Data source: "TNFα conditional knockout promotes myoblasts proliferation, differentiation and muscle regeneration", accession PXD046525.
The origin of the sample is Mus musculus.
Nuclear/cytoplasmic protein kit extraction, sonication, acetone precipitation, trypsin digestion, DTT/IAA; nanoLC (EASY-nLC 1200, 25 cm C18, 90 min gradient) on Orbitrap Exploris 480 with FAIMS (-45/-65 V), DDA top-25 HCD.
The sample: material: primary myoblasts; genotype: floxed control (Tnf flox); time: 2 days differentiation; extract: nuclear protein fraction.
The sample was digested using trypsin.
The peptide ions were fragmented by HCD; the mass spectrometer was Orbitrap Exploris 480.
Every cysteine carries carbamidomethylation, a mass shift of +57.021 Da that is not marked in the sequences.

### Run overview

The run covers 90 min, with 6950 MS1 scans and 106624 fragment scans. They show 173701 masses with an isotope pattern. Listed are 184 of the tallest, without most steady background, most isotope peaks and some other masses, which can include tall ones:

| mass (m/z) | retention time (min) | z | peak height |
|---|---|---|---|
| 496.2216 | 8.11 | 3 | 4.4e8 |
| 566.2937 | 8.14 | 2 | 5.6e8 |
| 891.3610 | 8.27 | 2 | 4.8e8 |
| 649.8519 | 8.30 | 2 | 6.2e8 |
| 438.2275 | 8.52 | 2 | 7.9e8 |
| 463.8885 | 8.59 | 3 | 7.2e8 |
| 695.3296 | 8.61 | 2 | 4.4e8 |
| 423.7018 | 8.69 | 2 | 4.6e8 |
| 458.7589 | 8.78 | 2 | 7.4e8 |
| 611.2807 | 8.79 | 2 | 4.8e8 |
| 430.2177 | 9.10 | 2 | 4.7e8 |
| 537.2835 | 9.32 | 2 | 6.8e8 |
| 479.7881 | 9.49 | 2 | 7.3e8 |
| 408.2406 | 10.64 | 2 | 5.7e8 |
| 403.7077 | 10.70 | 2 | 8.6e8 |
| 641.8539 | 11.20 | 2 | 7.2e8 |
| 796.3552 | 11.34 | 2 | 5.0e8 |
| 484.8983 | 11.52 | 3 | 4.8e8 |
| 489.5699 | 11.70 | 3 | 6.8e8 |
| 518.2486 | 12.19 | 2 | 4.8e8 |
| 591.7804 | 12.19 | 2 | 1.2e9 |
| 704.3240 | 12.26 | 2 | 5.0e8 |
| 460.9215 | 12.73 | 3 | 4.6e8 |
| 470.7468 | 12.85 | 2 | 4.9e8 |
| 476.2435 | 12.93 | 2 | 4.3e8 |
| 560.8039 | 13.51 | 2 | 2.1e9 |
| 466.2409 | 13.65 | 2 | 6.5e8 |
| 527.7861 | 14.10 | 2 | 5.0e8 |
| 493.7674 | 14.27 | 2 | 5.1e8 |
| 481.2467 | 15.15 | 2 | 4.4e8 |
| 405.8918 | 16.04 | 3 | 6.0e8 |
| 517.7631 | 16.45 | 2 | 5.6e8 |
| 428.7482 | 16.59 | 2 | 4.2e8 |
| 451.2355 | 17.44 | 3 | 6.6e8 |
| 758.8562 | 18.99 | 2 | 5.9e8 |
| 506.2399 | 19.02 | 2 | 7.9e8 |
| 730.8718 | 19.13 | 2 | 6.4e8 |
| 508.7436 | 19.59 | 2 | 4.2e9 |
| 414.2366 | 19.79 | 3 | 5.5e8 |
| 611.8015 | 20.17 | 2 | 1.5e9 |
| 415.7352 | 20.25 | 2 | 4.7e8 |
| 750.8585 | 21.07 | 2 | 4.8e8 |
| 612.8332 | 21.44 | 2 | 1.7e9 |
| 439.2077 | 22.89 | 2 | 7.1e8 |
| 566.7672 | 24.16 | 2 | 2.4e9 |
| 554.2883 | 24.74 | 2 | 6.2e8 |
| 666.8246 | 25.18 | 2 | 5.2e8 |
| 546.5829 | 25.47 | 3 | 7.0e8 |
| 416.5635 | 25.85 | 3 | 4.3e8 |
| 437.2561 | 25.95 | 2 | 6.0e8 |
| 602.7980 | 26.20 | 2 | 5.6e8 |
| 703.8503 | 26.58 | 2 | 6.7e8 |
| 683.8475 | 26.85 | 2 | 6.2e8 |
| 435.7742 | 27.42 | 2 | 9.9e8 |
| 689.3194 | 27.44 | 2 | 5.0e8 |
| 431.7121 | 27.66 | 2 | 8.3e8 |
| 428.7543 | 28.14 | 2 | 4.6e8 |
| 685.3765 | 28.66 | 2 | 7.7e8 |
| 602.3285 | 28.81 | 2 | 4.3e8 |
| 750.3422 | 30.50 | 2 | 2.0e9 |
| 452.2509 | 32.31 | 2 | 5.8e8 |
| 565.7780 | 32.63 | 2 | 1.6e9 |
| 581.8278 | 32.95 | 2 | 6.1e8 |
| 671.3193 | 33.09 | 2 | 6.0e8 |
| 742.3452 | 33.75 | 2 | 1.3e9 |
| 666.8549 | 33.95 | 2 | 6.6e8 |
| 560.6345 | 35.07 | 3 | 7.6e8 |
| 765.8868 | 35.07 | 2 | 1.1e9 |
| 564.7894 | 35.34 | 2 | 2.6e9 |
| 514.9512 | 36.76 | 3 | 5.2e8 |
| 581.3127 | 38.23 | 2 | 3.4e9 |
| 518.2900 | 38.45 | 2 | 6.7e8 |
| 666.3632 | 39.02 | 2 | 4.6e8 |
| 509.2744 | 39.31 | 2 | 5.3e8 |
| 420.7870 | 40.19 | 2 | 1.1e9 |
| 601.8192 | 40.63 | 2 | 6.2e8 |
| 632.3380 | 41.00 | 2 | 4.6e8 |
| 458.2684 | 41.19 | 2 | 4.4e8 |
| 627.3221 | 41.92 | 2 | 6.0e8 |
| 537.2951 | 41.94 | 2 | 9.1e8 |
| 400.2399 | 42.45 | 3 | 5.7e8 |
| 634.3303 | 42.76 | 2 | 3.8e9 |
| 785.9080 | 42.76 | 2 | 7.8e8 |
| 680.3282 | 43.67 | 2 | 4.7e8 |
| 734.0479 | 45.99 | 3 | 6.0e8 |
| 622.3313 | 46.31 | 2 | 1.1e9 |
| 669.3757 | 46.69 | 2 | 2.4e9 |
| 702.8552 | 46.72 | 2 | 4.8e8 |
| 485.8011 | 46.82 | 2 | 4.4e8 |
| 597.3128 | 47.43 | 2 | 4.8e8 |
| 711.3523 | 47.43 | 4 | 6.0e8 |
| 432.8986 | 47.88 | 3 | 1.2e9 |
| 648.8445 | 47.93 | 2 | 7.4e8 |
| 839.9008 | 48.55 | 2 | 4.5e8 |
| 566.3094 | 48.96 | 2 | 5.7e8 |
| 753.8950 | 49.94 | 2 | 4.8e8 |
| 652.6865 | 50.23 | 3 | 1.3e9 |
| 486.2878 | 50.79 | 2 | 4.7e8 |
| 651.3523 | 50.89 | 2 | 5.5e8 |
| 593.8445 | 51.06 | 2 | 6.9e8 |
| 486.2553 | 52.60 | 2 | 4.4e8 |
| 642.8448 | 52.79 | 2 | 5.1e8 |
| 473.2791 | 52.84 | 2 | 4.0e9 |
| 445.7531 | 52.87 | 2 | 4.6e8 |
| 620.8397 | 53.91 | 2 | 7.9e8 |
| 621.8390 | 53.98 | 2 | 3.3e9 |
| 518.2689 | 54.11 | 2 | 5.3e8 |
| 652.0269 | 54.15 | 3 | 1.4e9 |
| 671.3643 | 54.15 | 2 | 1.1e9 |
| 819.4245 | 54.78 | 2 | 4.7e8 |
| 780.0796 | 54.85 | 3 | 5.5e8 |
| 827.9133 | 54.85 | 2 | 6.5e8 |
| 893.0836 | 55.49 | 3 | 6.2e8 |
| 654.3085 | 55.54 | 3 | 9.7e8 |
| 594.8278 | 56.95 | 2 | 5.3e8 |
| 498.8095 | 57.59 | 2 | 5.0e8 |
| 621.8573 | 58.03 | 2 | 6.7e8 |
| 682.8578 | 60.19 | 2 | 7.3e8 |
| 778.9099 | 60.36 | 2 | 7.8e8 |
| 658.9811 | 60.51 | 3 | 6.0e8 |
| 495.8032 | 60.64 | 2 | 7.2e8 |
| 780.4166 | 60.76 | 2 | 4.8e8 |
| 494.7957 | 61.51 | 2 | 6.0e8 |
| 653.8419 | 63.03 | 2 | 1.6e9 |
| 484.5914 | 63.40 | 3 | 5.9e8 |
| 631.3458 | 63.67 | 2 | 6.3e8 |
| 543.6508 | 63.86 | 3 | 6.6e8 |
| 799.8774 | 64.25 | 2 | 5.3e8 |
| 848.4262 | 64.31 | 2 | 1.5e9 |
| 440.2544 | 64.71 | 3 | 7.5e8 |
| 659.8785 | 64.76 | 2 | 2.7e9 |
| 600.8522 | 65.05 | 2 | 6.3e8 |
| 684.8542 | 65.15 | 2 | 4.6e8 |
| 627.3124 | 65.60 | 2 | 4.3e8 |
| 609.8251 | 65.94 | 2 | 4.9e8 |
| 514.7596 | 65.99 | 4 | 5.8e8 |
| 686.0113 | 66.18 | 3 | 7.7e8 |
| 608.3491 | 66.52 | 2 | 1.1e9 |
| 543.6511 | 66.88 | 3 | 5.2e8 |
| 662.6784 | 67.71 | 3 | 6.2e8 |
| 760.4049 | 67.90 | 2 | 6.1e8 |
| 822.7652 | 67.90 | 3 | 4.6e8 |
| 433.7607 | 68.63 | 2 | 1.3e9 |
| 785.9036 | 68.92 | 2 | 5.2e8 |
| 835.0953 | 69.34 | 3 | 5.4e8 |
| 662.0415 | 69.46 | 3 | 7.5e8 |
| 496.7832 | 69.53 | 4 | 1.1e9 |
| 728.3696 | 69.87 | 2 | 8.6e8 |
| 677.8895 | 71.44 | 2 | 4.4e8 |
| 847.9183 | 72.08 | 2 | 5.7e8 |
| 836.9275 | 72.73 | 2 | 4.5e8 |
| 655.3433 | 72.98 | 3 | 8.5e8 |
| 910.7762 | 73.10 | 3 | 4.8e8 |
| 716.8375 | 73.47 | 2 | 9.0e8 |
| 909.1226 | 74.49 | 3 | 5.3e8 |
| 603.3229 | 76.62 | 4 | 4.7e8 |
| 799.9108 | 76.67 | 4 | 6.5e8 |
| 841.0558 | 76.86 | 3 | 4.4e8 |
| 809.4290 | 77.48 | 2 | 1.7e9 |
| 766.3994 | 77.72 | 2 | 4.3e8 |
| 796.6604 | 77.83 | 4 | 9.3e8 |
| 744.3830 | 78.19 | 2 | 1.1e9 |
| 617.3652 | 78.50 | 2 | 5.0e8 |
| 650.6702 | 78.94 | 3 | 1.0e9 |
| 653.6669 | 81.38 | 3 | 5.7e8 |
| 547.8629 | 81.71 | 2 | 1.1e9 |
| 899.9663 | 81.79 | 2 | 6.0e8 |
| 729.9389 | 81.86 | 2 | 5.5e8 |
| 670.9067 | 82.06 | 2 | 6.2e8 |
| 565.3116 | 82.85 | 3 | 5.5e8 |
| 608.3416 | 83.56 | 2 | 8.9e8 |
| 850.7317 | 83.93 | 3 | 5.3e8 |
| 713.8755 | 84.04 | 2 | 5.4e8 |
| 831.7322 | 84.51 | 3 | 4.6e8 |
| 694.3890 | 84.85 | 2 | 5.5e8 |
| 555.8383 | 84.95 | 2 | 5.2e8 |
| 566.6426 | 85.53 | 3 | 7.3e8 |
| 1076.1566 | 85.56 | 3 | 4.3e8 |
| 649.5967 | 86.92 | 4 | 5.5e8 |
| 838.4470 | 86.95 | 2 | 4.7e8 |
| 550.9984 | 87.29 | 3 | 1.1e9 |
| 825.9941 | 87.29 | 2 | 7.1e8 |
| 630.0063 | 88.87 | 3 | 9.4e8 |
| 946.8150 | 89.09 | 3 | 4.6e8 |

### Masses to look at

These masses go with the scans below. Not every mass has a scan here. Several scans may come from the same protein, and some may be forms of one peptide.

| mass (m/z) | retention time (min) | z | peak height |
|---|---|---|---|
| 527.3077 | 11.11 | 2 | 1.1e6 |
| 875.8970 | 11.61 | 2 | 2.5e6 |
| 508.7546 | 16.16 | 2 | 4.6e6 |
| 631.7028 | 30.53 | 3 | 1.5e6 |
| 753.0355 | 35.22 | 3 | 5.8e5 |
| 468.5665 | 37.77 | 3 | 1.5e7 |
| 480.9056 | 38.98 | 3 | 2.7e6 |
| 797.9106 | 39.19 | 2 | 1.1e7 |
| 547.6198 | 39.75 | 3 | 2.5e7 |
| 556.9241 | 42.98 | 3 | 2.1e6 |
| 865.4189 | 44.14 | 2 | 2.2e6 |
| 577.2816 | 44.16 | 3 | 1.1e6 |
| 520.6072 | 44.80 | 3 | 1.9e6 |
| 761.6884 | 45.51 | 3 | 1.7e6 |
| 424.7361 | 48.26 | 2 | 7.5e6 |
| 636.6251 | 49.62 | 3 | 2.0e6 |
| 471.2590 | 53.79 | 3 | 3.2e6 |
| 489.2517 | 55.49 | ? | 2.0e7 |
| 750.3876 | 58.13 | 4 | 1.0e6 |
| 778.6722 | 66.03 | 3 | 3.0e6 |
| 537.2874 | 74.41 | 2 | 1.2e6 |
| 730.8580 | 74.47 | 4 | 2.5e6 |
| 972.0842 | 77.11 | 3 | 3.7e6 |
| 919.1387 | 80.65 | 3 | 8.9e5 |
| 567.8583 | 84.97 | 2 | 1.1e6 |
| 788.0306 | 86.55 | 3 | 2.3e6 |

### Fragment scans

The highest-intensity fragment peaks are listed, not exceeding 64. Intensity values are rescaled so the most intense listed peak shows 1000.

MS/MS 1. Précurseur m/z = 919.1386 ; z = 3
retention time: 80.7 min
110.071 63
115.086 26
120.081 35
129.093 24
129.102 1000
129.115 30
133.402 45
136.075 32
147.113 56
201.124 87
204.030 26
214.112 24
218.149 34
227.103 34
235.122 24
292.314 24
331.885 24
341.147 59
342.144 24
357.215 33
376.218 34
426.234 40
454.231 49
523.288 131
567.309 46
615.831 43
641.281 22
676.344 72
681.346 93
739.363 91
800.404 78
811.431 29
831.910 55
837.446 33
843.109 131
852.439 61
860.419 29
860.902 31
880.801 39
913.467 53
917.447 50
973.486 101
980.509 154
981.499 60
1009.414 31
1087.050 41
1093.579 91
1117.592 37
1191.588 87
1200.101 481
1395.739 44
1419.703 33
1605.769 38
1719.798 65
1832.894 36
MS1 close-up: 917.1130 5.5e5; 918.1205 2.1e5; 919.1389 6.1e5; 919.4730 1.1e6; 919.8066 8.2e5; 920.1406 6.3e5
Ion assignments:
| m/z | ion |
|---|---|
| 147.113 | y1+ +K |
| 218.149 | y2+ +A |
| 376.218 | y4+ +GT |
| 523.288 | y5+ +F |
| 739.363 | y7+ +TD |
| 852.439 | y8+ +I |
| 980.509 | y9+ +Q |
| 1093.579 | y10+ +I |
| 615.831 | y11++ +H |
| 681.346 | y12++ +M |
| 1605.769 | y14+ +ED |
| 1719.798 | y15+ +N |
| 860.419 | y15++ |
| 1832.894 | y16+ +L |
| 973.486 | y17++ +L |
| 1087.050 | y19++ +NI |
| 1200.101 | y21++ +PE |
| 800.404 | y21+++ |
| 880.801 | y23+++ +LK |
| 357.215 | b3+ +DLK |
| 831.910 | b14++ |
| 129.102 | y1-H2O+ |
| 1191.588 | y21-NH3++ |
| 567.309 | b10-NH3++ |
| 201.124 | a2+ |
| 913.467 | parent-NH3+++ |
| 227.103 | internal PE |
| 341.147 | internal PEN |
| 454.231 | internal PENI |
| 110.071 | imm. H |
| 120.081 | imm. F |
Peptide candidates:
1. DLKPENILLNEDMHIQITDFGTAK (almost certain, 99%)
From: 3-phosphoinositide-dependent protein kinase 1 (Pdpk1, Q9Z2A0)

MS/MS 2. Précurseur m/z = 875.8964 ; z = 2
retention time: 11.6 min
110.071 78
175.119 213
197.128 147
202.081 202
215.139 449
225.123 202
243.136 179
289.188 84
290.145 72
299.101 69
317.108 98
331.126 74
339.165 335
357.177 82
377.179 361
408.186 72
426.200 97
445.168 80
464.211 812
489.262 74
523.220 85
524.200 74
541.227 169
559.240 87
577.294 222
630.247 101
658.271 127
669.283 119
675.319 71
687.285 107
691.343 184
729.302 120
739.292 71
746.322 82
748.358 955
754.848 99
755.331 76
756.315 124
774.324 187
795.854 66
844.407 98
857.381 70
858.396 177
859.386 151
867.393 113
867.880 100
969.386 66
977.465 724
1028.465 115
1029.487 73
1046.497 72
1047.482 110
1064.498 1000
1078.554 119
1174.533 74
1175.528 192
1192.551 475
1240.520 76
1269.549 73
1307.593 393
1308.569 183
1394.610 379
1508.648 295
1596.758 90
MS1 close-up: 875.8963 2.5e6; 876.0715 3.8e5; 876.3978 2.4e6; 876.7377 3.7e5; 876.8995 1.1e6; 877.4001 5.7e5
Ion assignments:
| m/z | ion |
|---|---|
| 175.119 | y1+ +R |
| 290.145 | y2+ +D |
| 377.179 | y3+ +S |
| 464.211 | y4+ +S |
| 577.294 | y5+ +I |
| 691.343 | y6+ +N |
| 748.358 | y7+ +G |
| 977.465 | y9+ +TQ |
| 1064.498 | y10+ +S |
| 1192.551 | y11+ +Q |
| 1307.593 | y12+ +D |
| 1394.610 | y13+ +S |
| 1508.648 | y14+ +N |
| 243.136 | b2+ +EI |
| 357.177 | b3+ +N |
| 559.240 | b5+ +SD |
| 687.285 | b6+ +Q |
| 774.324 | b7+ +S |
| 858.396 | y8-H2O+ |
| 859.386 | y8-NH3+ |
| 1046.497 | y10-H2O+ |
| 1047.482 | y10-NH3+ |
| 1174.533 | y11-H2O+ |
| 1175.528 | y11-NH3+ |
| 746.322 | y14-NH3++ |
| 225.123 | b2-H2O+ |
| 339.165 | b3-H2O+ |
| 426.200 | b4-H2O+ |
| 541.227 | b5-H2O+ |
| 669.283 | b6-H2O+ |
| 756.315 | b7-H2O+ |
| 1269.549 | b12-H2O+ |
| 215.139 | a2+ |
| 867.393 | parent-NH3++ |
| 202.081 | internal NS |
| 299.101 | internal NSD-H2O |
| 317.108 | internal NSD |
| 331.126 | internal SDQ |
| 445.168 | internal NSDQ |
Peptide candidates:
1. EINSDQSTQGNISSDR (almost certain, 99%)
From: Sister chromatid cohesion protein PDS5 homolog A (Pds5a, Q6A026)

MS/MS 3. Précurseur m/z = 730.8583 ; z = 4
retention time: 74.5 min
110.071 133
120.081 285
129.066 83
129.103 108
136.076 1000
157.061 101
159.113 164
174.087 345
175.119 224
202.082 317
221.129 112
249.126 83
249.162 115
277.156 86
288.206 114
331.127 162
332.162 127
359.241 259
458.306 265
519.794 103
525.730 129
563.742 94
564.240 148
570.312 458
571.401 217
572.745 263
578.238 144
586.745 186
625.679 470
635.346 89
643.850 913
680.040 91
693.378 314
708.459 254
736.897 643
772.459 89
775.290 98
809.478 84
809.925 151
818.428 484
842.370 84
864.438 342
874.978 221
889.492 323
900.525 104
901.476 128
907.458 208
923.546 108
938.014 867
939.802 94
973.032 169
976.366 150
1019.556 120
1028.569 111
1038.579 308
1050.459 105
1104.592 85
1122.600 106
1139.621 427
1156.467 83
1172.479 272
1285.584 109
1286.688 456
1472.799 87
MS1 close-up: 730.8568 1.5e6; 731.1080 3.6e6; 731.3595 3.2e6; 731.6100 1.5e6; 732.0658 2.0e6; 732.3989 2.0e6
Ion assignments:
| m/z | ion |
|---|---|
| 175.119 | y1+ +R |
| 288.206 | y2+ +I |
| 359.241 | y3+ +A |
| 458.306 | y4+ +V |
| 571.401 | y5+ +I |
| 708.459 | y6+ +H |
| 923.546 | y8+ +NT |
| 1038.579 | y9+ +D |
| 519.794 | y9++ |
| 1139.621 | y10+ +T |
| 570.312 | y10++ |
| 1286.688 | y11+ +F |
| 643.850 | y11++ |
| 693.378 | y12++ +V |
| 1472.799 | y13+ +S |
| 736.897 | y13++ |
| 818.428 | y14++ +Y |
| 874.978 | y15++ +L |
| 973.032 | y17++ +PV |
| 202.082 | b2+ +NS |
| 331.127 | b3+ +E |
| 976.366 | b8+ |
| 1172.479 | b10+ +PV |
| 586.745 | b10++ |
| 1285.584 | b11+ +L |
| 1122.600 | y10-NH3+ |
| 809.925 | y14-NH3++ |
| 578.238 | b10-NH3++ |
| 174.087 | a2+ |
| 221.129 | internal FT-CO |
| 249.126 | internal FT |
| 249.162 | internal LY-CO |
| 277.156 | internal LY |
| 110.071 | imm. H |
| 120.081 | imm. F |
| 136.076 | imm. Y |
Peptide candidates:
1. NSEGQYHCPVLYSVFTDNTHIVAIR (almost certain, 99%)
From: RING-type E3 ubiquitin-protein ligase PPIL2 (Ppil2, Q9D787)

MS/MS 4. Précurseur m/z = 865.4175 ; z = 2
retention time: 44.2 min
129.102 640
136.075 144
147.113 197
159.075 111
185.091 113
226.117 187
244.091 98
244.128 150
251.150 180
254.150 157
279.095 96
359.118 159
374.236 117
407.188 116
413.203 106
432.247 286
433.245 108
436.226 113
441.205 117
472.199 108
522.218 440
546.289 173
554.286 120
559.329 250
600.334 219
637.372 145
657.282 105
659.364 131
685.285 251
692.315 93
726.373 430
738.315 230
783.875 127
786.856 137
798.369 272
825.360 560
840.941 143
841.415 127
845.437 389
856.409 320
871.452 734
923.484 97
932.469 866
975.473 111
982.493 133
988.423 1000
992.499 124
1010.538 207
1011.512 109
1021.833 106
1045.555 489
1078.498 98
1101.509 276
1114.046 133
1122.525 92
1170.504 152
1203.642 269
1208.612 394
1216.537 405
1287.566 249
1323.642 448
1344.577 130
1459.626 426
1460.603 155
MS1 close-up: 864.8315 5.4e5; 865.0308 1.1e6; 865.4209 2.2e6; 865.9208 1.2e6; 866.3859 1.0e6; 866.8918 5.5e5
Ion assignments:
| m/z | ion |
|---|---|
| 147.113 | y1+ +K |
| 374.236 | y3+ +NL |
| 546.289 | y5+ +GD |
| 659.364 | y6+ +L |
| 845.437 | y8+ +GE |
| 932.469 | y9+ +S |
| 1045.555 | y10+ +L |
| 1208.612 | y11+ +Y |
| 1323.642 | y12+ +D |
| 726.373 | y13++ +K |
| 783.875 | y14++ +D |
| 279.095 | b2+ +YD |
| 407.188 | b3+ +K |
| 522.218 | b4+ +D |
| 685.285 | b5+ +Y |
| 798.369 | b6+ +L |
| 129.102 | y1-H2O+ |
| 856.409 | parent-H2O++ |
| 136.075 | imm. Y |
Peptide candidates:
1. YDKDYLSGELGDNLK (almost certain, 99%)
From: Fibrillin-1 (Fbn1, Q61554)

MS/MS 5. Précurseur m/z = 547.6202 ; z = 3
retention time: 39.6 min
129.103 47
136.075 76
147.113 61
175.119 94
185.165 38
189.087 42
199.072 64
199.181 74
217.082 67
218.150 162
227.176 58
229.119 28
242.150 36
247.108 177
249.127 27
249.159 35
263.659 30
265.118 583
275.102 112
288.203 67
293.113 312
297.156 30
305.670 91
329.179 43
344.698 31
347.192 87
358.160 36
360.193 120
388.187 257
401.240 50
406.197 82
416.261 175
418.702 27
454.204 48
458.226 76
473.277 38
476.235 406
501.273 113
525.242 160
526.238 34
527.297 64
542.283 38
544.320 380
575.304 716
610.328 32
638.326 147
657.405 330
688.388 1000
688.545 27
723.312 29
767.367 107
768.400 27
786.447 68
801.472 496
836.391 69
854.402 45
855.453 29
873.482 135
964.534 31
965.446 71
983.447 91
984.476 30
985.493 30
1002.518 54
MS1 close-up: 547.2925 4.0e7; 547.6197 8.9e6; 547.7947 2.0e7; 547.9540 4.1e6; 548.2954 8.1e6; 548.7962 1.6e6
Ion assignments: nothing assigned
Peptide candidates: unassigned
Several fragments fit a peptide of similar m/z: TSHQALESELQQLR, 3+, precursor 547.29. Ions: y1+ 175.119, b2+ 189.087, y2+ 288.203, y3+ 416.261, b4+ 454.204, b5+ 525.242, y4+ 544.320, b6+ 638.326, y5+ 657.405, b7+ 767.367, y6+ 786.447, b8+ 854.402, y7+ 873.482, b9+ 983.447, y8+ 1002.518

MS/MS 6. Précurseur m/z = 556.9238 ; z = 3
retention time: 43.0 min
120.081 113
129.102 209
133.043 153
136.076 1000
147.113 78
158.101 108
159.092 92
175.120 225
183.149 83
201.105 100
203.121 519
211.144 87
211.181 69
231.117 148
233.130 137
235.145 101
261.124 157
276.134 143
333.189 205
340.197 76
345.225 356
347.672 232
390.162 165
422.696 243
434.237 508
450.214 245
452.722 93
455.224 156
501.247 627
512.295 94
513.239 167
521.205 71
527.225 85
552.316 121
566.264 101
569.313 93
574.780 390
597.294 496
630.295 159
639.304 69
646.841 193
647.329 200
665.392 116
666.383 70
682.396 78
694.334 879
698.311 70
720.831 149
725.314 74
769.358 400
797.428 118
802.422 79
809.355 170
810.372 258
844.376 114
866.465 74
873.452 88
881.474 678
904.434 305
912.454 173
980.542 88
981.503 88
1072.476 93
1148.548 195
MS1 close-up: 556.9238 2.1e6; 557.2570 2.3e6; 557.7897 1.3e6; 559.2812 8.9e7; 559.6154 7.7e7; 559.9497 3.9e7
Ion assignments:
| m/z | ion |
|---|---|
| 175.120 | y1+ +R |
| 450.214 | y4+ +SGM |
| 694.334 | y6+ +PF |
| 347.672 | y6++ |
| 809.355 | y7+ +D |
| 1148.548 | y10+ +PNK |
| 574.780 | y10++ |
| 639.304 | y11++ +E |
| 720.831 | y12++ +Y |
| 769.358 | y13++ +P |
| 513.239 | y13+++ |
| 521.205 | b4+ |
| 1072.476 | b9+ |
| 566.264 | y10-NH3++ |
| 630.295 | y11-H2O++ |
| 201.105 | a2+ |
| 340.197 | internal PNK |
| 455.224 | internal PNKD |
| 120.081 | imm. F |
| 136.076 | imm. Y |
Peptide candidates:
1. MPYEPNKDPFSGMR (almost certain, 99%)
From: AT-rich interactive domain-containing protein 1B (Arid1b, E9Q4N7)

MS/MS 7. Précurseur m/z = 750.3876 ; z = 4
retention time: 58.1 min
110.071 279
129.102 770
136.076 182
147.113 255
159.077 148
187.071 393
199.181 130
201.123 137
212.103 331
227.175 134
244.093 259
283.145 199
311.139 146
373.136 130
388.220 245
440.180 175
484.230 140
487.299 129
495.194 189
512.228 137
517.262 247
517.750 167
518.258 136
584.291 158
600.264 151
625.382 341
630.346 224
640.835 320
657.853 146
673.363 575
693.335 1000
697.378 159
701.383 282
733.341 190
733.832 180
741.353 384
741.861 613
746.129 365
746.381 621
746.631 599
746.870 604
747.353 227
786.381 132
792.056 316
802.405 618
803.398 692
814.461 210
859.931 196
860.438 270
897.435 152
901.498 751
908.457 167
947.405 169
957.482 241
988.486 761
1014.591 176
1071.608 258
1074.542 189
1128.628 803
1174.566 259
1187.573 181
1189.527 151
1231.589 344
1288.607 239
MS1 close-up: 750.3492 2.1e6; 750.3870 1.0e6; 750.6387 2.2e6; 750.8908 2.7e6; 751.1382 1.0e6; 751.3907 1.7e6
Ion assignments:
| m/z | ion |
|---|---|
| 147.113 | y1+ +K |
| 897.435 | y8+ |
| 517.750 | y9++ +H |
| 803.398 | y14++ |
| 859.931 | y15++ +I |
| 1074.542 | y19++ |
| 1187.573 | y21++ +PE |
| 792.056 | y21+++ |
| 908.457 | y24+++ +VIH |
| 957.482 | y25+++ +F |
| 625.382 | b5+ |
| 584.291 | b10++ |
| 640.835 | b11++ +L |
| 697.378 | b12++ +I |
| 129.102 | y1-H2O+ |
| 746.129 | parent-NH3++++ |
| 110.071 | imm. H |
| 136.076 | imm. Y |
| 746.381 | parent-NH3++++ isotope |
| 746.631 | parent-NH3++++ 2nd isotope |
| 860.438 | y15++ isotope |
Peptide candidates:
1. KFVIHPESN[Deamidated]NLIIIETDHNAYTEATK (about even, 45%)
2. KFVIHPESNN[Deamidated]LIIIETDHNAYTEATK (about even, 40%)
These differ only in where the modification sits.
From: Splicing factor 3B subunit 3 (Sf3b3, Q921M3)

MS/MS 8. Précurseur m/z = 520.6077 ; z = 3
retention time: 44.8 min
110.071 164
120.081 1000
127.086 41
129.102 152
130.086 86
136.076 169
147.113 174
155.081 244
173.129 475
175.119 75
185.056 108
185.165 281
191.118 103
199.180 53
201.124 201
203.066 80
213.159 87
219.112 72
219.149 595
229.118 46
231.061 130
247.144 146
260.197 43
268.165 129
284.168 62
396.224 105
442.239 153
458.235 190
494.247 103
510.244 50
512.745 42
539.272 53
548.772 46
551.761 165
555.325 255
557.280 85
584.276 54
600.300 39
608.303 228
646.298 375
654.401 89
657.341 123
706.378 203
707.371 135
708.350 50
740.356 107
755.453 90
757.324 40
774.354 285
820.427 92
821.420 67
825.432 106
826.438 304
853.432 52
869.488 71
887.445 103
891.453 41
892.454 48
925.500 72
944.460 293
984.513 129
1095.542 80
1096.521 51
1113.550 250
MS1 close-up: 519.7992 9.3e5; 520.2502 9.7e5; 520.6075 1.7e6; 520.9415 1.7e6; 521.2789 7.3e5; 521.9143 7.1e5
Ion assignments:
| m/z | ion |
|---|---|
| 147.113 | y1+ +K |
| 284.168 | y2+ +H |
| 442.239 | y4+ +GT |
| 555.325 | y5+ +L |
| 654.401 | y6+ +V |
| 755.453 | y7+ +T |
| 869.488 | y8+ +N |
| 984.513 | y9+ +D |
| 1113.550 | y10+ +E |
| 557.280 | y10++ |
| 657.341 | y12++ +SI |
| 247.144 | b2+ +FV |
| 129.102 | y1-H2O+ |
| 130.086 | y1-NH3+ |
| 1095.542 | y10-H2O+ |
| 1096.521 | y10-NH3+ |
| 548.772 | y10-NH3++ |
| 219.149 | a2+ |
| 110.071 | imm. H |
| 120.081 | imm. F |
Peptide candidates:
1. FVSIEDNTVLGTHK (almost certain, 99%)
From: Mitochondrial tRNA-specific 2-thiouridylase 1 (Trmu, Q9DAT5)

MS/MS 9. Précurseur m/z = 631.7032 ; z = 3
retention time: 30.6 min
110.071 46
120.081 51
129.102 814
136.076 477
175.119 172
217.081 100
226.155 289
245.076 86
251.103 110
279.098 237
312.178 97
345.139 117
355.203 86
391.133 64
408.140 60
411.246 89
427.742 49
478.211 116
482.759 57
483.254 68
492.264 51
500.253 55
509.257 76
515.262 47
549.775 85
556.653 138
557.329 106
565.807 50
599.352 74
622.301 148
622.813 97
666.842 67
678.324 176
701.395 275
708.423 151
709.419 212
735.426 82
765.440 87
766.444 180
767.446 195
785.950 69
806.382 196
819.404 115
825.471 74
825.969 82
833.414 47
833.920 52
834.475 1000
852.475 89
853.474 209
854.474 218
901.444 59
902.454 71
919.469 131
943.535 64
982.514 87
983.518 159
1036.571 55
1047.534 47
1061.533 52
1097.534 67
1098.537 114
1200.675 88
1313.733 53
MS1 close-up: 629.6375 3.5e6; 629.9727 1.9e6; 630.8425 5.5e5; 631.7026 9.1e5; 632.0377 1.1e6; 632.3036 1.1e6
Ion assignments:
| m/z | ion |
|---|---|
| 175.119 | y1+ +R |
| 701.395 | y7+ |
| 943.535 | y9+ +NK |
| 1200.675 | y12+ +GTV |
| 735.426 | y15++ +GVL |
| 785.950 | y16++ +T |
| 834.475 | y17++ +P |
| 556.653 | y17+++ |
| 599.352 | y18+++ +K |
| 226.155 | b2+ +PK |
| 825.471 | y17-H2O++ |
| 825.969 | y17-NH3++ |
Peptide candidates:
1. PKPTGVLGTVNKPLSATGR (highly likely, 90%)
From: Sister chromatid cohesion protein PDS5 homolog A (Pds5a, Q6A026)

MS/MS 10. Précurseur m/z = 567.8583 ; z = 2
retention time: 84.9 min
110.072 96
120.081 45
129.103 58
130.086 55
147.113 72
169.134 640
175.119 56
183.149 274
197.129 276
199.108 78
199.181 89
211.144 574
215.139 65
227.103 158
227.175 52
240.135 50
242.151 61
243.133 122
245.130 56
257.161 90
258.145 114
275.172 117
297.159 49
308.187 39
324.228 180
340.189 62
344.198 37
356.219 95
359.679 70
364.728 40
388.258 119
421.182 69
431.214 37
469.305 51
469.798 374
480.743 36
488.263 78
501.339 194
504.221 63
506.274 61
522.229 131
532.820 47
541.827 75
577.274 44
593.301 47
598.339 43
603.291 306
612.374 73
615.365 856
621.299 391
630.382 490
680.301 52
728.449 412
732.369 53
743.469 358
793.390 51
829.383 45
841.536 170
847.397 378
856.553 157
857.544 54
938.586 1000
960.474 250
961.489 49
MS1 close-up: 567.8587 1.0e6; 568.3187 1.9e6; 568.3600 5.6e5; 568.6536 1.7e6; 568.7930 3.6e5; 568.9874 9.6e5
Ion assignments:
| m/z | ion |
|---|---|
| 175.119 | y1+ +R |
| 615.365 | y5+ |
| 308.187 | y5++ |
| 728.449 | y6+ +L |
| 364.728 | y6++ |
| 841.536 | y7+ +L |
| 938.586 | y8+ +P |
| 469.798 | y8++ |
| 197.129 | b2+ +PV |
| 598.339 | y5-NH3+ |
| 356.219 | y6-NH3++ |
| 169.134 | a2+ |
| 324.228 | internal PLL |
| 344.198 | internal MVL |
Peptide candidates:
1. PVPLLPMVLR (almost certain, 99%)
From: Protein myomixer (Mymx, Q2Q5T5)
Probably mixed in: DPAHTVPELIELLQK, 3+, precursor 568.32. Ions: y1+ 147.113, y2+ 275.172, y3+ 388.258, b4+ 421.182, y4+ 501.339, b5+ 522.229, b6+ 621.299, y5+ 630.382, y6+ 743.469, b8+ 847.397, y7+ 856.553, b9+ 960.474

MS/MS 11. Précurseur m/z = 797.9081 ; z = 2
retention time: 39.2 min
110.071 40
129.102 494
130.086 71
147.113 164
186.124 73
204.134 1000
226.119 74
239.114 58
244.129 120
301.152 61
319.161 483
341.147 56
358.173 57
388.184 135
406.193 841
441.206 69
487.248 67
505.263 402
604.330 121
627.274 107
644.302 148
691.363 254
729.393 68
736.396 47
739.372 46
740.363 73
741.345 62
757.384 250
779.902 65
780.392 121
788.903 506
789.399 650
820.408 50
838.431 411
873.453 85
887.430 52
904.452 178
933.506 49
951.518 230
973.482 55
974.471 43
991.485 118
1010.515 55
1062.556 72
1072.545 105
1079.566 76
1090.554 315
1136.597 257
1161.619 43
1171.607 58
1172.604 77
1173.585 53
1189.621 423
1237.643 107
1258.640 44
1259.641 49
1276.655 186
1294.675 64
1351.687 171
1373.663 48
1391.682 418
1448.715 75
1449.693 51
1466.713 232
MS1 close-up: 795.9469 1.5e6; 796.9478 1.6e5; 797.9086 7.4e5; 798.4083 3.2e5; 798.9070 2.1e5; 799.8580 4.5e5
Ion assignments:
| m/z | ion |
|---|---|
| 147.113 | y1+ +K |
| 204.134 | y2+ +G |
| 319.161 | y3+ +D |
| 1466.713 | y14+ |
| 1276.655 | b12+ |
| 1391.682 | b13+ +D |
| 1448.715 | b14+ +G |
| 129.102 | y1-H2O+ |
| 130.086 | y1-NH3+ |
| 186.124 | y2-H2O+ |
| 301.152 | y3-H2O+ |
| 1449.693 | y14-NH3+ |
| 644.302 | b6-NH3+ |
| 1258.640 | b12-H2O+ |
| 1373.663 | b13-H2O+ |
| 788.903 | parent-H2O++ |
| 789.399 | parent-NH3++ |
| 1259.641 | b12-H2O+ isotope |
Peptide candidates:
1. KYGTNPSTGEKLDGK (highly likely, 90%)
From: RING-type E3 ubiquitin-protein ligase PPIL2 (Ppil2, Q9D787)

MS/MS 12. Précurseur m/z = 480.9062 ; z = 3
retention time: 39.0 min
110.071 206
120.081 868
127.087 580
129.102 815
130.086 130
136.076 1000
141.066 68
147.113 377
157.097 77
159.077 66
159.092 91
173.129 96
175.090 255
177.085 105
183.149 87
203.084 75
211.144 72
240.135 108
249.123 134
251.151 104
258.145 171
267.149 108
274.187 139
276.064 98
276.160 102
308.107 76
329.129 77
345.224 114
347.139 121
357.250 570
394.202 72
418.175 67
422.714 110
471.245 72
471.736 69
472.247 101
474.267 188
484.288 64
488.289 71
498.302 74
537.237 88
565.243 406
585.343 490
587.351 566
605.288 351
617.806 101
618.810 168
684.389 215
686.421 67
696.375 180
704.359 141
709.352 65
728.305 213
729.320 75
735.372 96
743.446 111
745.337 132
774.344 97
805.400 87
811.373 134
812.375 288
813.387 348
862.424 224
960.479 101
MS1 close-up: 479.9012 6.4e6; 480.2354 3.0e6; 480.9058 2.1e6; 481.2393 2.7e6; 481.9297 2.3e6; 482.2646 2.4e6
Ion assignments:
| m/z | ion |
|---|---|
| 147.113 | y1+ +K |
| 357.250 | y3+ +PL |
| 488.289 | y4+ +M |
| 585.343 | y5+ +P |
| 258.145 | b2+ +KE |
| 418.175 | b3+ +C |
| 565.243 | b4+ +F |
| 728.305 | b5+ +Y |
| 129.102 | y1-H2O+ |
| 130.086 | y1-NH3+ |
| 696.375 | y6-NH3+ |
| 240.135 | b2-H2O+ |
| 120.081 | imm. F |
| 136.076 | imm. Y |
Peptide candidates:
1. KECFYQPMPLK (almost certain, 99%)
From: Transmembrane emp24 domain-containing protein 5 (Tmed5, Q9CXE7)

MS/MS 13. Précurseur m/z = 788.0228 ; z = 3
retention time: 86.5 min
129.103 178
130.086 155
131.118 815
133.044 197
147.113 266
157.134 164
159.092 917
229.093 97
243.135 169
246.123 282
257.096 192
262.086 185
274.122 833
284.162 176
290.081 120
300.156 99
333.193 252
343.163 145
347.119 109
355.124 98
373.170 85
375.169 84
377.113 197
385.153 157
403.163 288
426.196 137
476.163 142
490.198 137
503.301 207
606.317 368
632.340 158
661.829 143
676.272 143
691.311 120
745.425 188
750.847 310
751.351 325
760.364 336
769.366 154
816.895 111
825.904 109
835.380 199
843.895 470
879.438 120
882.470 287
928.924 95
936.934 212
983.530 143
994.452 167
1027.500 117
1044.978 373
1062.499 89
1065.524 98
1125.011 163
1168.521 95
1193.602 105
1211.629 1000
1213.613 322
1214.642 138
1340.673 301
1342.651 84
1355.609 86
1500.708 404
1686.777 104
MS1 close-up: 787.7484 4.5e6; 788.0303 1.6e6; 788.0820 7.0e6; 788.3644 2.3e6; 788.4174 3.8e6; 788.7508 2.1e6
Ion assignments:
| m/z | ion |
|---|---|
| 147.113 | y1+ +K |
| 333.193 | y2+ +W |
| 503.301 | y4+ +GL |
| 632.340 | y5+ +E |
| 745.425 | y6+ +L |
| 983.530 | y8+ +TH |
| 1211.629 | y10+ +PM |
| 606.317 | y10++ |
| 1340.673 | y11+ +E |
| 1500.708 | y12+ +C |
| 750.847 | y12++ |
| 1686.777 | y13+ +W |
| 843.895 | y13++ |
| 936.934 | y14++ +W |
| 994.452 | y15++ +D |
| 1044.978 | y16++ +T |
| 274.122 | b2+ +LC |
| 375.169 | b3+ +T |
| 490.198 | b4+ +D |
| 676.272 | b5+ +W |
| 129.103 | y1-H2O+ |
| 130.086 | y1-NH3+ |
| 1193.602 | y10-H2O+ |
| 661.829 | y11-H2O++ |
| 835.380 | y13-NH3++ |
| 246.123 | a2+ |
| 243.135 | internal LE |
| 262.086 | internal CT |
| 290.081 | internal CE |
| 300.156 | internal LEG |
| 347.119 | internal WC |
| 377.113 | internal CTD |
| 385.153 | internal TDW-H2O |
| 403.163 | internal TDW |
| 476.163 | internal WCE |
| 133.044 | imm. C(cam) |
| 159.092 | imm. W |
| 751.351 | y12++ isotope |
Peptide candidates:
1. LCTDWWCEPMTHLEGLWK (almost certain, 99%)
From: Alpha-ketoglutarate-dependent dioxygenase FTO (Fto, Q8BGW1)

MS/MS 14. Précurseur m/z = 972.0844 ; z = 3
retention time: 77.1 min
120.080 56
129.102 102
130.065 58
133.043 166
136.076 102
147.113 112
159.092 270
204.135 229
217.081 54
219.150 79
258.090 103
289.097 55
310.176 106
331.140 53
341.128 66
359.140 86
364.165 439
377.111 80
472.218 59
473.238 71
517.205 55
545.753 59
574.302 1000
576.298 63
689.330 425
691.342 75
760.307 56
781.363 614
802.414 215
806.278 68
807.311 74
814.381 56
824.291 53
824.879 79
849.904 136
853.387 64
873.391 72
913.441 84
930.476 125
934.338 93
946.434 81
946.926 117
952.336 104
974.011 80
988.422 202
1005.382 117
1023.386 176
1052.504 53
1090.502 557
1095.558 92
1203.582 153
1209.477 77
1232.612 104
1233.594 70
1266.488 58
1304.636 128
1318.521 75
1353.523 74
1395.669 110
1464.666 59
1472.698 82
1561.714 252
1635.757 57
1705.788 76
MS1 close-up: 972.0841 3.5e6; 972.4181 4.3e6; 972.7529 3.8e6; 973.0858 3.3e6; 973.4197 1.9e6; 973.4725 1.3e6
Ion assignments:
| m/z | ion |
|---|---|
| 147.113 | y1+ +K |
| 204.135 | y2+ +G |
| 364.165 | y3+ +C |
| 574.302 | y5+ +PI |
| 689.330 | y6+ +D |
| 802.414 | y7+ +L |
| 930.476 | y8+ +Q |
| 1090.502 | y9+ +C |
| 545.753 | y9++ |
| 1203.582 | y10+ +I |
| 1304.636 | y11+ +T |
| 1464.666 | y12+ +C |
| 1561.714 | y13+ +P |
| 781.363 | y13++ |
| 824.879 | y14++ +S |
| 1705.788 | y15+ +G |
| 853.387 | y15++ |
| 946.434 | y16++ +W |
| 217.081 | b2+ +SE |
| 377.111 | b3+ +C |
| 824.291 | b7+ |
| 1023.386 | b10+ +GAA |
| 1209.477 | b11+ +W |
| 1266.488 | b12+ +G |
| 1353.523 | b13+ +S |
| 129.102 | y1-H2O+ |
| 913.441 | y8-NH3+ |
| 806.278 | b7-H2O+ |
| 934.338 | b9-H2O+ |
| 1005.382 | b10-H2O+ |
| 258.090 | internal PC |
| 289.097 | internal CQ |
| 331.140 | internal WGS |
| 341.128 | internal PCT-H2O |
| 359.140 | internal PCT |
| 517.205 | internal CQLD |
| 760.307 | internal PCTICQ |
| 133.043 | imm. C(cam) |
| 159.092 | imm. W |
Peptide candidates:
1. SECCSSLGAAWGSPCTICQLDPICGK (almost certain, 99%)
From: Fibrillin-1 (Fbn1, Q61554)

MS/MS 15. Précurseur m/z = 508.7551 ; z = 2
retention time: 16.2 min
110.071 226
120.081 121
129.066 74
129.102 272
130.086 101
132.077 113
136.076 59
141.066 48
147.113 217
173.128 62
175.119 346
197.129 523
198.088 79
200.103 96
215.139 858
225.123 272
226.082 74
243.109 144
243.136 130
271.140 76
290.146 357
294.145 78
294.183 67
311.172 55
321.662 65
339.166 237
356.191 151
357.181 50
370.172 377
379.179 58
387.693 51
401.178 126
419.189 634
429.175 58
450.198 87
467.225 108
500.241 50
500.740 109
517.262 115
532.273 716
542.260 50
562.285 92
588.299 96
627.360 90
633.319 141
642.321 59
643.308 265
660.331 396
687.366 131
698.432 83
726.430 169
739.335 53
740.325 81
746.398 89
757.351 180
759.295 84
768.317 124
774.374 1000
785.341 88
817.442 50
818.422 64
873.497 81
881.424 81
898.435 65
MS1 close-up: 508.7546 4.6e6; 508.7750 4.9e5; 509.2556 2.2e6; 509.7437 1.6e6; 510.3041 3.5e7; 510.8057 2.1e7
Ion assignments:
| m/z | ion |
|---|---|
| 175.119 | y1+ +R |
| 290.146 | y2+ +D |
| 419.189 | y3+ +E |
| 532.273 | y4+ +L |
| 660.331 | y5+ +Q |
| 774.374 | y6+ +N |
| 387.693 | y6++ |
| 243.136 | b2+ +EL |
| 357.181 | b3+ +N |
| 401.178 | y3-H2O+ |
| 642.321 | y5-H2O+ |
| 643.308 | y5-NH3+ |
| 321.662 | y5-H2O++ |
| 757.351 | y6-NH3+ |
| 379.179 | y6-NH3++ |
| 225.123 | b2-H2O+ |
| 339.166 | b3-H2O+ |
| 467.225 | b4-H2O+ |
| 215.139 | a2+ |
| 500.241 | parent-NH3++ |
| 243.109 | internal NQ |
| 356.191 | internal LNQ |
Peptide candidates:
1. ELNQLEDR (almost certain, 99%)
From: Fibrillin-1 (Fbn1, Q61554)

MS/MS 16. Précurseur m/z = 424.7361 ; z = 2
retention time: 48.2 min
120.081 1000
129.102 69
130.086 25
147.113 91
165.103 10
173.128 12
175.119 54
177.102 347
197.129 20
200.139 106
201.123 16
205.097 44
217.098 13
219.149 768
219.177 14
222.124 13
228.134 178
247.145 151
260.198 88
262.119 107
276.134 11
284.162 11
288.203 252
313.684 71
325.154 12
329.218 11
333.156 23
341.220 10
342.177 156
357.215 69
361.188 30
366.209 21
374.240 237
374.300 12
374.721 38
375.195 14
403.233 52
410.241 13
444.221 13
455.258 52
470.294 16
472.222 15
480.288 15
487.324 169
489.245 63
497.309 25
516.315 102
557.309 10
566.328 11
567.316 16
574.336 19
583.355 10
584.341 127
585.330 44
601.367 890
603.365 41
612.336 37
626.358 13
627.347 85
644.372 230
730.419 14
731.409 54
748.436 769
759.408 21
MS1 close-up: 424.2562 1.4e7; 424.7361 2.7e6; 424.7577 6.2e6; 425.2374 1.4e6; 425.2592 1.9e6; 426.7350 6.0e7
Ion assignments:
| m/z | ion |
|---|---|
| 175.119 | y1+ +R |
| 288.203 | y2+ +I |
| 403.233 | y3+ +D |
| 516.315 | y4+ +L |
| 644.372 | y5+ +Q |
| 205.097 | b2+ +GF |
| 333.156 | b3+ +Q |
| 626.358 | y5-H2O+ |
| 627.347 | y5-NH3+ |
| 313.684 | y5-H2O++ |
| 177.102 | a2+ |
| 120.081 | imm. F |
Peptide candidates:
1. GFQLDIR (highly likely, 95%)
From: Fibrillin-1 (Fbn1, Q61554)

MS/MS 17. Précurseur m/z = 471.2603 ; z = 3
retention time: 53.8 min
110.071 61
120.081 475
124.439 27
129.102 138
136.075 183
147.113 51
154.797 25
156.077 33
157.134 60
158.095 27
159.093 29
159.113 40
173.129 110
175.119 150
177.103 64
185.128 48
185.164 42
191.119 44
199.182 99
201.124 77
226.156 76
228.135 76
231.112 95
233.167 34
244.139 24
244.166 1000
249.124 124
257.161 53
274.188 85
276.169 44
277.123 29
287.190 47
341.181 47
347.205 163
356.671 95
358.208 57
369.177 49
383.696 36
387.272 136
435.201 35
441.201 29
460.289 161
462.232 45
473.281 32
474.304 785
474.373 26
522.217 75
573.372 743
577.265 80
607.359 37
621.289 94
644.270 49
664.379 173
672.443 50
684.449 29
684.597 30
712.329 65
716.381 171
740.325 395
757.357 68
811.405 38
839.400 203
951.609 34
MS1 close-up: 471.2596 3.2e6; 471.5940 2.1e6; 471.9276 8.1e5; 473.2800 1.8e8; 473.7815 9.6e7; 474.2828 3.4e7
Ion assignments:
| m/z | ion |
|---|---|
| 175.119 | y1+ +R |
| 274.188 | y2+ +V |
| 387.272 | y3+ +L |
| 474.304 | y4+ +S |
| 573.372 | y5+ +V |
| 287.190 | y5++ |
| 672.443 | y6+ +V |
| 347.205 | b3+ +AFK |
| 462.232 | b4+ +D |
| 577.265 | b5+ +D |
| 740.325 | b6+ +Y |
| 839.400 | b7+ +V |
| 158.095 | y1-NH3+ |
| 257.161 | y2-NH3+ |
| 191.119 | a2+ |
| 712.329 | a6+ |
| 811.405 | a7+ |
| 173.129 | internal SL-CO |
| 201.124 | internal SL |
| 276.169 | internal FK |
| 522.217 | internal KDDY |
| 120.081 | imm. F |
| 136.075 | imm. Y |
Peptide candidates:
1. AFKDDYVVSLVR (almost certain, 99%)
From: Large ribosomal subunit protein mL39 (Mrpl39, Q9JKF7)

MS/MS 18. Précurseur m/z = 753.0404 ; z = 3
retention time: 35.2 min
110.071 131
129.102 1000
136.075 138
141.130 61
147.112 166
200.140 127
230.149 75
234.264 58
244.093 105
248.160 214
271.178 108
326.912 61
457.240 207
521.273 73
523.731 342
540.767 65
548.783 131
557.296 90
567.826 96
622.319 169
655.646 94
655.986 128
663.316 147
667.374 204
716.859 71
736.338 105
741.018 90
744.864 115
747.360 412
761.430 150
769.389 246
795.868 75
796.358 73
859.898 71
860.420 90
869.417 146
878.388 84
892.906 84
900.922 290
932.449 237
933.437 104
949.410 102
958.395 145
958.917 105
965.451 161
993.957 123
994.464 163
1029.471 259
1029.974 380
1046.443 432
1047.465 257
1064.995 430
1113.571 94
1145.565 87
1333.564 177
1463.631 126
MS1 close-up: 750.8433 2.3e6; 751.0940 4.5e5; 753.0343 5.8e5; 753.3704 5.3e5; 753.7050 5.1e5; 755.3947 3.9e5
Ion assignments:
| m/z | ion |
|---|---|
| 147.112 | y1+ +K |
| 248.160 | y2+ +T |
| 521.273 | y4+ +CI |
| 622.319 | y5+ +T |
| 769.389 | y6+ +F |
| 932.449 | y7+ +Y |
| 1047.465 | y8+ +D |
| 1333.564 | y11+ +GDN |
| 795.868 | y13++ +KE |
| 900.922 | y15++ +PI |
| 965.451 | y16++ +E |
| 993.957 | y17++ +G |
| 1029.471 | y18++ +A |
| 1064.995 | y19++ +A |
| 200.140 | b2+ +KA |
| 271.178 | b3+ +A |
| 457.240 | b5+ +GE |
| 667.374 | b7+ +PI |
| 548.783 | b11++ |
| 663.316 | b13++ +ND |
| 744.864 | b14++ +Y |
| 129.102 | y1-H2O+ |
| 230.149 | y2-H2O+ |
| 736.338 | b14-NH3++ |
| 859.898 | b16-H2O++ |
| 747.360 | parent-NH3+++ |
| 136.075 | imm. Y |
| 994.464 | y17++ isotope |
| 1029.974 | y18++ isotope |
Peptide candidates:
1. KAAGEPIKEGDNDYFTCITK (highly likely, 90%)
From: DnaJ homolog subfamily C member 2 (Dnajc2, P54103)

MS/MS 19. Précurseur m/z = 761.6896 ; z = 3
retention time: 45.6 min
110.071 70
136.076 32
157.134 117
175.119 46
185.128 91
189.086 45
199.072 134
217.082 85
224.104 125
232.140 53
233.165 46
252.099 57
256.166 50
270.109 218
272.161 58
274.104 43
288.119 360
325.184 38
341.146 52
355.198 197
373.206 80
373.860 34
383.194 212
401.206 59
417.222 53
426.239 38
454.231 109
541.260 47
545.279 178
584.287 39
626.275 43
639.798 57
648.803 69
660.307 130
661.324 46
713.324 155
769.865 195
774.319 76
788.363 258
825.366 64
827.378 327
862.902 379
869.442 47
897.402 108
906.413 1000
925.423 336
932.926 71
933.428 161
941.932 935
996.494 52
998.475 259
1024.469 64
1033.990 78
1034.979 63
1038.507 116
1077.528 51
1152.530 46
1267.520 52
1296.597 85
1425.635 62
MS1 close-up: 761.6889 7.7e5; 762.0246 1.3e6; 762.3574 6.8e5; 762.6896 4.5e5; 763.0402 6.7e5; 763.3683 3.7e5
Ion assignments:
| m/z | ion |
|---|---|
| 175.119 | y1+ +R |
| 232.140 | y2+ +G |
| 417.222 | y4+ +GQ |
| 545.279 | y5+ +Q |
| 660.307 | y6+ +D |
| 788.363 | y7+ +Q |
| 925.423 | y8+ +H |
| 1038.507 | y9+ +L |
| 584.287 | y10++ +E |
| 1296.597 | y11+ +E |
| 648.803 | y11++ |
| 1425.635 | y12+ +E |
| 713.324 | y12++ |
| 769.865 | y13++ +L |
| 827.378 | y14++ +D |
| 862.902 | y15++ +A |
| 906.413 | y16++ +S |
| 941.932 | y17++ +A |
| 998.475 | y18++ +L |
| 1033.990 | y19++ +A |
| 217.082 | b2+ +ES |
| 288.119 | b3+ +A |
| 401.206 | b4+ +L |
| 639.798 | y11-H2O++ |
| 897.402 | y16-H2O++ |
| 932.926 | y17-H2O++ |
| 933.428 | y17-NH3++ |
| 199.072 | b2-H2O+ |
| 270.109 | b3-H2O+ |
| 383.194 | b4-H2O+ |
| 454.231 | b5-H2O+ |
| 541.260 | b6-H2O+ |
| 189.086 | a2+ |
| 373.206 | a4+ |
| 157.134 | internal AL-CO |
| 185.128 | internal AL |
| 256.166 | internal ALA |
| 272.161 | internal SAL |
| 274.104 | internal SAD |
| 110.071 | imm. H |
Peptide candidates:
1. ESALASADLEEELHQDQGQGR (almost certain, 99%)
From: RNA-binding protein 34 (Rbm34, Q8C5L7)

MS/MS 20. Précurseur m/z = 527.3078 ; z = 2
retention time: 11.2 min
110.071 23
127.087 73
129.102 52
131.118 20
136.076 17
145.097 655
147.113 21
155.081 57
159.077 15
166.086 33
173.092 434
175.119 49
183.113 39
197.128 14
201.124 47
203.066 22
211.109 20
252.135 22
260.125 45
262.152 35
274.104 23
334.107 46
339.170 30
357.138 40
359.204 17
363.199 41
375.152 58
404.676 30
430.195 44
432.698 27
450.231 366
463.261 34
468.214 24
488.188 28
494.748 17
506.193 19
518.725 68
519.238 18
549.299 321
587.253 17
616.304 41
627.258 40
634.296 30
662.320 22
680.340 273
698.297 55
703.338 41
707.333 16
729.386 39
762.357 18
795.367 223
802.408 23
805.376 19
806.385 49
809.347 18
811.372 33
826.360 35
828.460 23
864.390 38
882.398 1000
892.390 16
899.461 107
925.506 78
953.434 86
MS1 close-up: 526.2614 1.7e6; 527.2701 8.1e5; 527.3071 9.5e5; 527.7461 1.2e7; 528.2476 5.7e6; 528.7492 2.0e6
Ion assignments:
| m/z | ion |
|---|---|
| 175.119 | y1+ +R |
| 262.152 | y2+ +S |
| 359.204 | y3+ +P |
| 616.304 | y5+ +QE |
| 729.386 | y6+ +L |
| 828.460 | y7+ +V |
| 925.506 | y8+ +P |
| 463.261 | y8++ |
Peptide candidates:
1. KPVLQEPSR (highly likely, 90%)
From: RNA-binding protein 34 (Rbm34, Q8C5L7)
Probably mixed in: TASDMVSTSR, 2+, precursor 527.75. Ions: b2+ 173.092, b3+ 260.125, y3+ 363.199, b4+ 375.152, y4+ 450.231, b5+ 506.193, y5+ 549.299, y6+ 680.340, y7+ 795.367, y8+ 882.398, y9+ 953.434

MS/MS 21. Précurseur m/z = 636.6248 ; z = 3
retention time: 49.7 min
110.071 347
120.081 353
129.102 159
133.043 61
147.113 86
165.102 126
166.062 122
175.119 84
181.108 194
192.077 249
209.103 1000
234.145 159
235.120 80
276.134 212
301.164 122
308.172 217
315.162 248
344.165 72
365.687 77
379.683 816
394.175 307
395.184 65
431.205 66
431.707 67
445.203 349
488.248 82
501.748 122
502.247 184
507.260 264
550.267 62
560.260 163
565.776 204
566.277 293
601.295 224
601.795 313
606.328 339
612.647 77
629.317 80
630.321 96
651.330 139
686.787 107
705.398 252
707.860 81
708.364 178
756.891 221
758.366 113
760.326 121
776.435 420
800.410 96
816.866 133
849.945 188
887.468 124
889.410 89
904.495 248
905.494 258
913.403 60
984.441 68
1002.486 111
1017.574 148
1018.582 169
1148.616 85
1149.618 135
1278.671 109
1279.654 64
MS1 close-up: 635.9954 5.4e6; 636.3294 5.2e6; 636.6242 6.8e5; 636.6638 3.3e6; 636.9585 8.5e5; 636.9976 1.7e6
Ion assignments:
| m/z | ion |
|---|---|
| 175.119 | y1+ +R |
| 560.260 | y4+ +PQC |
| 913.403 | y7+ +ESH |
| 984.441 | y8+ +A |
| 686.787 | y11++ +MQE |
| 760.326 | y12++ +F |
| 816.866 | y13++ +L |
| 276.134 | b2+ +FQ |
| 110.071 | imm. H |
| 120.081 | imm. F |
| 133.043 | imm. C(cam) |
Peptide candidates:
1. FQLFMQEAESHPQCR (highly likely, 90%)
From: Rho guanine nucleotide exchange factor 11 (Arhgef11, Q68FM7)
Probably mixed in: AHVSPHEMLQAVVLCSK, 3+, precursor 635.99. Ions: y1+ 147.113, b2+ 209.103, y2+ 234.145, b3+ 308.172, y3+ 394.175, y4+ 507.260, y5+ 606.328, b6+ 629.317, y6+ 705.398, y7+ 776.435, y8+ 904.495, b9+ 1002.486, y9+ 1017.574, y10+ 1148.616

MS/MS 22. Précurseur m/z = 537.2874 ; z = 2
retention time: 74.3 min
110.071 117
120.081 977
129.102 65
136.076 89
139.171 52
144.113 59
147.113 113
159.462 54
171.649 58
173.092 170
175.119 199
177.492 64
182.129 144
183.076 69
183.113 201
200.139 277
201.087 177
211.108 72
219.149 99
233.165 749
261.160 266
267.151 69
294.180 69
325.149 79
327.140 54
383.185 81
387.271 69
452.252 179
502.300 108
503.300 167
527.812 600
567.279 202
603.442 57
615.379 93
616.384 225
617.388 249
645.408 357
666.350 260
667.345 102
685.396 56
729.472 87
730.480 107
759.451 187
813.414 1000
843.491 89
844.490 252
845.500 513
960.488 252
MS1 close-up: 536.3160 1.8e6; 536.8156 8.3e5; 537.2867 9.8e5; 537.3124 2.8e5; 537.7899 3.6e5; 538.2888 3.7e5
Ion assignments:
| m/z | ion |
|---|---|
| 147.113 | y1+ +K |
| 294.180 | y2+ +F |
| 452.252 | y4+ +TG |
| 567.279 | y5+ +D |
| 666.350 | y6+ +V |
| 813.414 | y7+ +F |
| 960.488 | y8+ +F |
| 261.160 | b2+ +LF |
| 129.102 | y1-H2O+ |
| 233.165 | a2+ |
| 120.081 | imm. F |
Peptide candidates:
1. LFFVDTGFK (almost certain, 99%)
From: Ribosome biogenesis protein NOP53 (Nop53, Q8BK35)

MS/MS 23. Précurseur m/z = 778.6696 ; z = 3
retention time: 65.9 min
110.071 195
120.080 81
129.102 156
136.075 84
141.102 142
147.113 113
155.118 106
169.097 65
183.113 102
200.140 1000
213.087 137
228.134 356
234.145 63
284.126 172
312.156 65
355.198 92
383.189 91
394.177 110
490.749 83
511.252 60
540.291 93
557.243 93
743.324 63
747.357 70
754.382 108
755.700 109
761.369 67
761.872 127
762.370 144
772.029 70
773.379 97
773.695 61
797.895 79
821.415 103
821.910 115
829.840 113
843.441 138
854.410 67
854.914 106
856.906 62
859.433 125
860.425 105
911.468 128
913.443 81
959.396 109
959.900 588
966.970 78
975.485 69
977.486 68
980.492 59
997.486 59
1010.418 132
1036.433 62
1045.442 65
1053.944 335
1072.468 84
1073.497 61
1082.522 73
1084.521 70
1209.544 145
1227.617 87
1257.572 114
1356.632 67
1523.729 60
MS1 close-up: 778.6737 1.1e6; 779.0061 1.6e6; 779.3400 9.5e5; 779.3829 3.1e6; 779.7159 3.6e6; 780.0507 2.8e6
Ion assignments:
| m/z | ion |
|---|---|
| 147.113 | y1+ +K |
| 234.145 | y2+ +S |
| 394.177 | y3+ +C |
| 557.243 | y4+ +Y |
| 743.324 | y5+ +W |
| 959.396 | y7+ +SE |
| 1072.468 | y8+ +L |
| 1209.544 | y9+ +H |
| 829.840 | y13++ |
| 959.900 | y15++ +PY |
| 1010.418 | y16++ +T |
| 1053.944 | y17++ +S |
| 228.134 | b2+ +NI |
| 129.102 | y1-H2O+ |
| 1045.442 | y17-NH3++ |
| 200.140 | a2+ |
| 110.071 | imm. H |
| 136.075 | imm. Y |
Peptide candidates:
1. NISTPYSCAMHLSEWYCSK (almost certain, 99%)
From: Large ribosomal subunit protein mL39 (Mrpl39, Q9JKF7)

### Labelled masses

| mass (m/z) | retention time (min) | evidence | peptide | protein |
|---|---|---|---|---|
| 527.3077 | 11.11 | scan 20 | KPVLQEPSR | Rbm34 |
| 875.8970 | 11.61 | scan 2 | EINSDQSTQGNISSDR | Pds5a |
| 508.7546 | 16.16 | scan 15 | ELNQLEDR | Fbn1 |
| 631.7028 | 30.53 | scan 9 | PKPTGVLGTVNKPLSATGR | Pds5a |
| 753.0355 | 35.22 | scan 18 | KAAGEPIKEGDNDYFTCITK | Dnajc2 |
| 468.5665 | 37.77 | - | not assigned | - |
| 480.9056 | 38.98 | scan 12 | KECFYQPMPLK | Tmed5 |
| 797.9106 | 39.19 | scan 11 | KYGTNPSTGEKLDGK | Ppil2 |
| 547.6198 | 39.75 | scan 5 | not assigned | - |
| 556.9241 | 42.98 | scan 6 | MPYEPNKDPFSGMR | Arid1b |
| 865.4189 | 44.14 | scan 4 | YDKDYLSGELGDNLK | Fbn1 |
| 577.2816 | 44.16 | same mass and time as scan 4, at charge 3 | YDKDYLSGELGDNLK | Fbn1 |
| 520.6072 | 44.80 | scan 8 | FVSIEDNTVLGTHK | Trmu |
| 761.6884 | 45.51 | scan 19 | ESALASADLEEELHQDQGQGR | Rbm34 |
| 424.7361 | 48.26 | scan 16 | GFQLDIR | Fbn1 |
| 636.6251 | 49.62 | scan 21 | FQLFMQEAESHPQCR | Arhgef11 |
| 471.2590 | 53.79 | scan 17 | AFKDDYVVSLVR | Mrpl39 |
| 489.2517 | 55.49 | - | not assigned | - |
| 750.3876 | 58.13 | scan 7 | KFVIHPESN[Deamidated]NLIIIETDHNAYTEATK (site uncertain) | Sf3b3 |
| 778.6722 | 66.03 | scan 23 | NISTPYSCAMHLSEWYCSK | Mrpl39 |
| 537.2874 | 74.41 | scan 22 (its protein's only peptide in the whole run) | LFFVDTGFK | Nop53 (rests on one peptide) |
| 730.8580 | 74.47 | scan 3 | NSEGQYHCPVLYSVFTDNTHIVAIR | Ppil2 |
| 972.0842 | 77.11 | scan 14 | SECCSSLGAAWGSPCTICQLDPICGK | Fbn1 |
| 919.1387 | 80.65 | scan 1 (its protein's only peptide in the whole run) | DLKPENILLNEDMHIQITDFGTAK | Pdpk1 (rests on one peptide) |
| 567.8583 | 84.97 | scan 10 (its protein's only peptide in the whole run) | PVPLLPMVLR | Mymx (rests on one peptide) |
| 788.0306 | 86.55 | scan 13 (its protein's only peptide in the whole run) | LCTDWWCEPMTHLEGLWK | Fto (rests on one peptide) |

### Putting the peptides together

- Scans 2 and 9: 2 peptides of Sister chromatid cohesion protein PDS5 homolog A (Pds5a, Q6A026). These scans cover residues 1134-1152 and 1219-1234 of its 1332 residues.
- Scans 3 and 11: 2 peptides of RING-type E3 ubiquitin-protein ligase PPIL2 (Ppil2, Q9D787). These scans cover residues 72-86 and 96-120 of its 521 residues.
- Scans 4, 14, 15 and 16: 4 peptides of Fibrillin-1 (Fbn1, Q61554). These scans cover residues 481-487, 875-900 and 2843-2865 of its 2873 residues.
- Scans 17 and 23: 2 peptides of Large ribosomal subunit protein mL39 (Mrpl39, Q9JKF7). These scans cover residues 81-99 and 154-165 of its 336 residues.
- Scans 19 and 20: 2 peptides of RNA-binding protein 34 (Rbm34, Q8C5L7). These scans cover residues 98-106 and 124-144 of its 442 residues.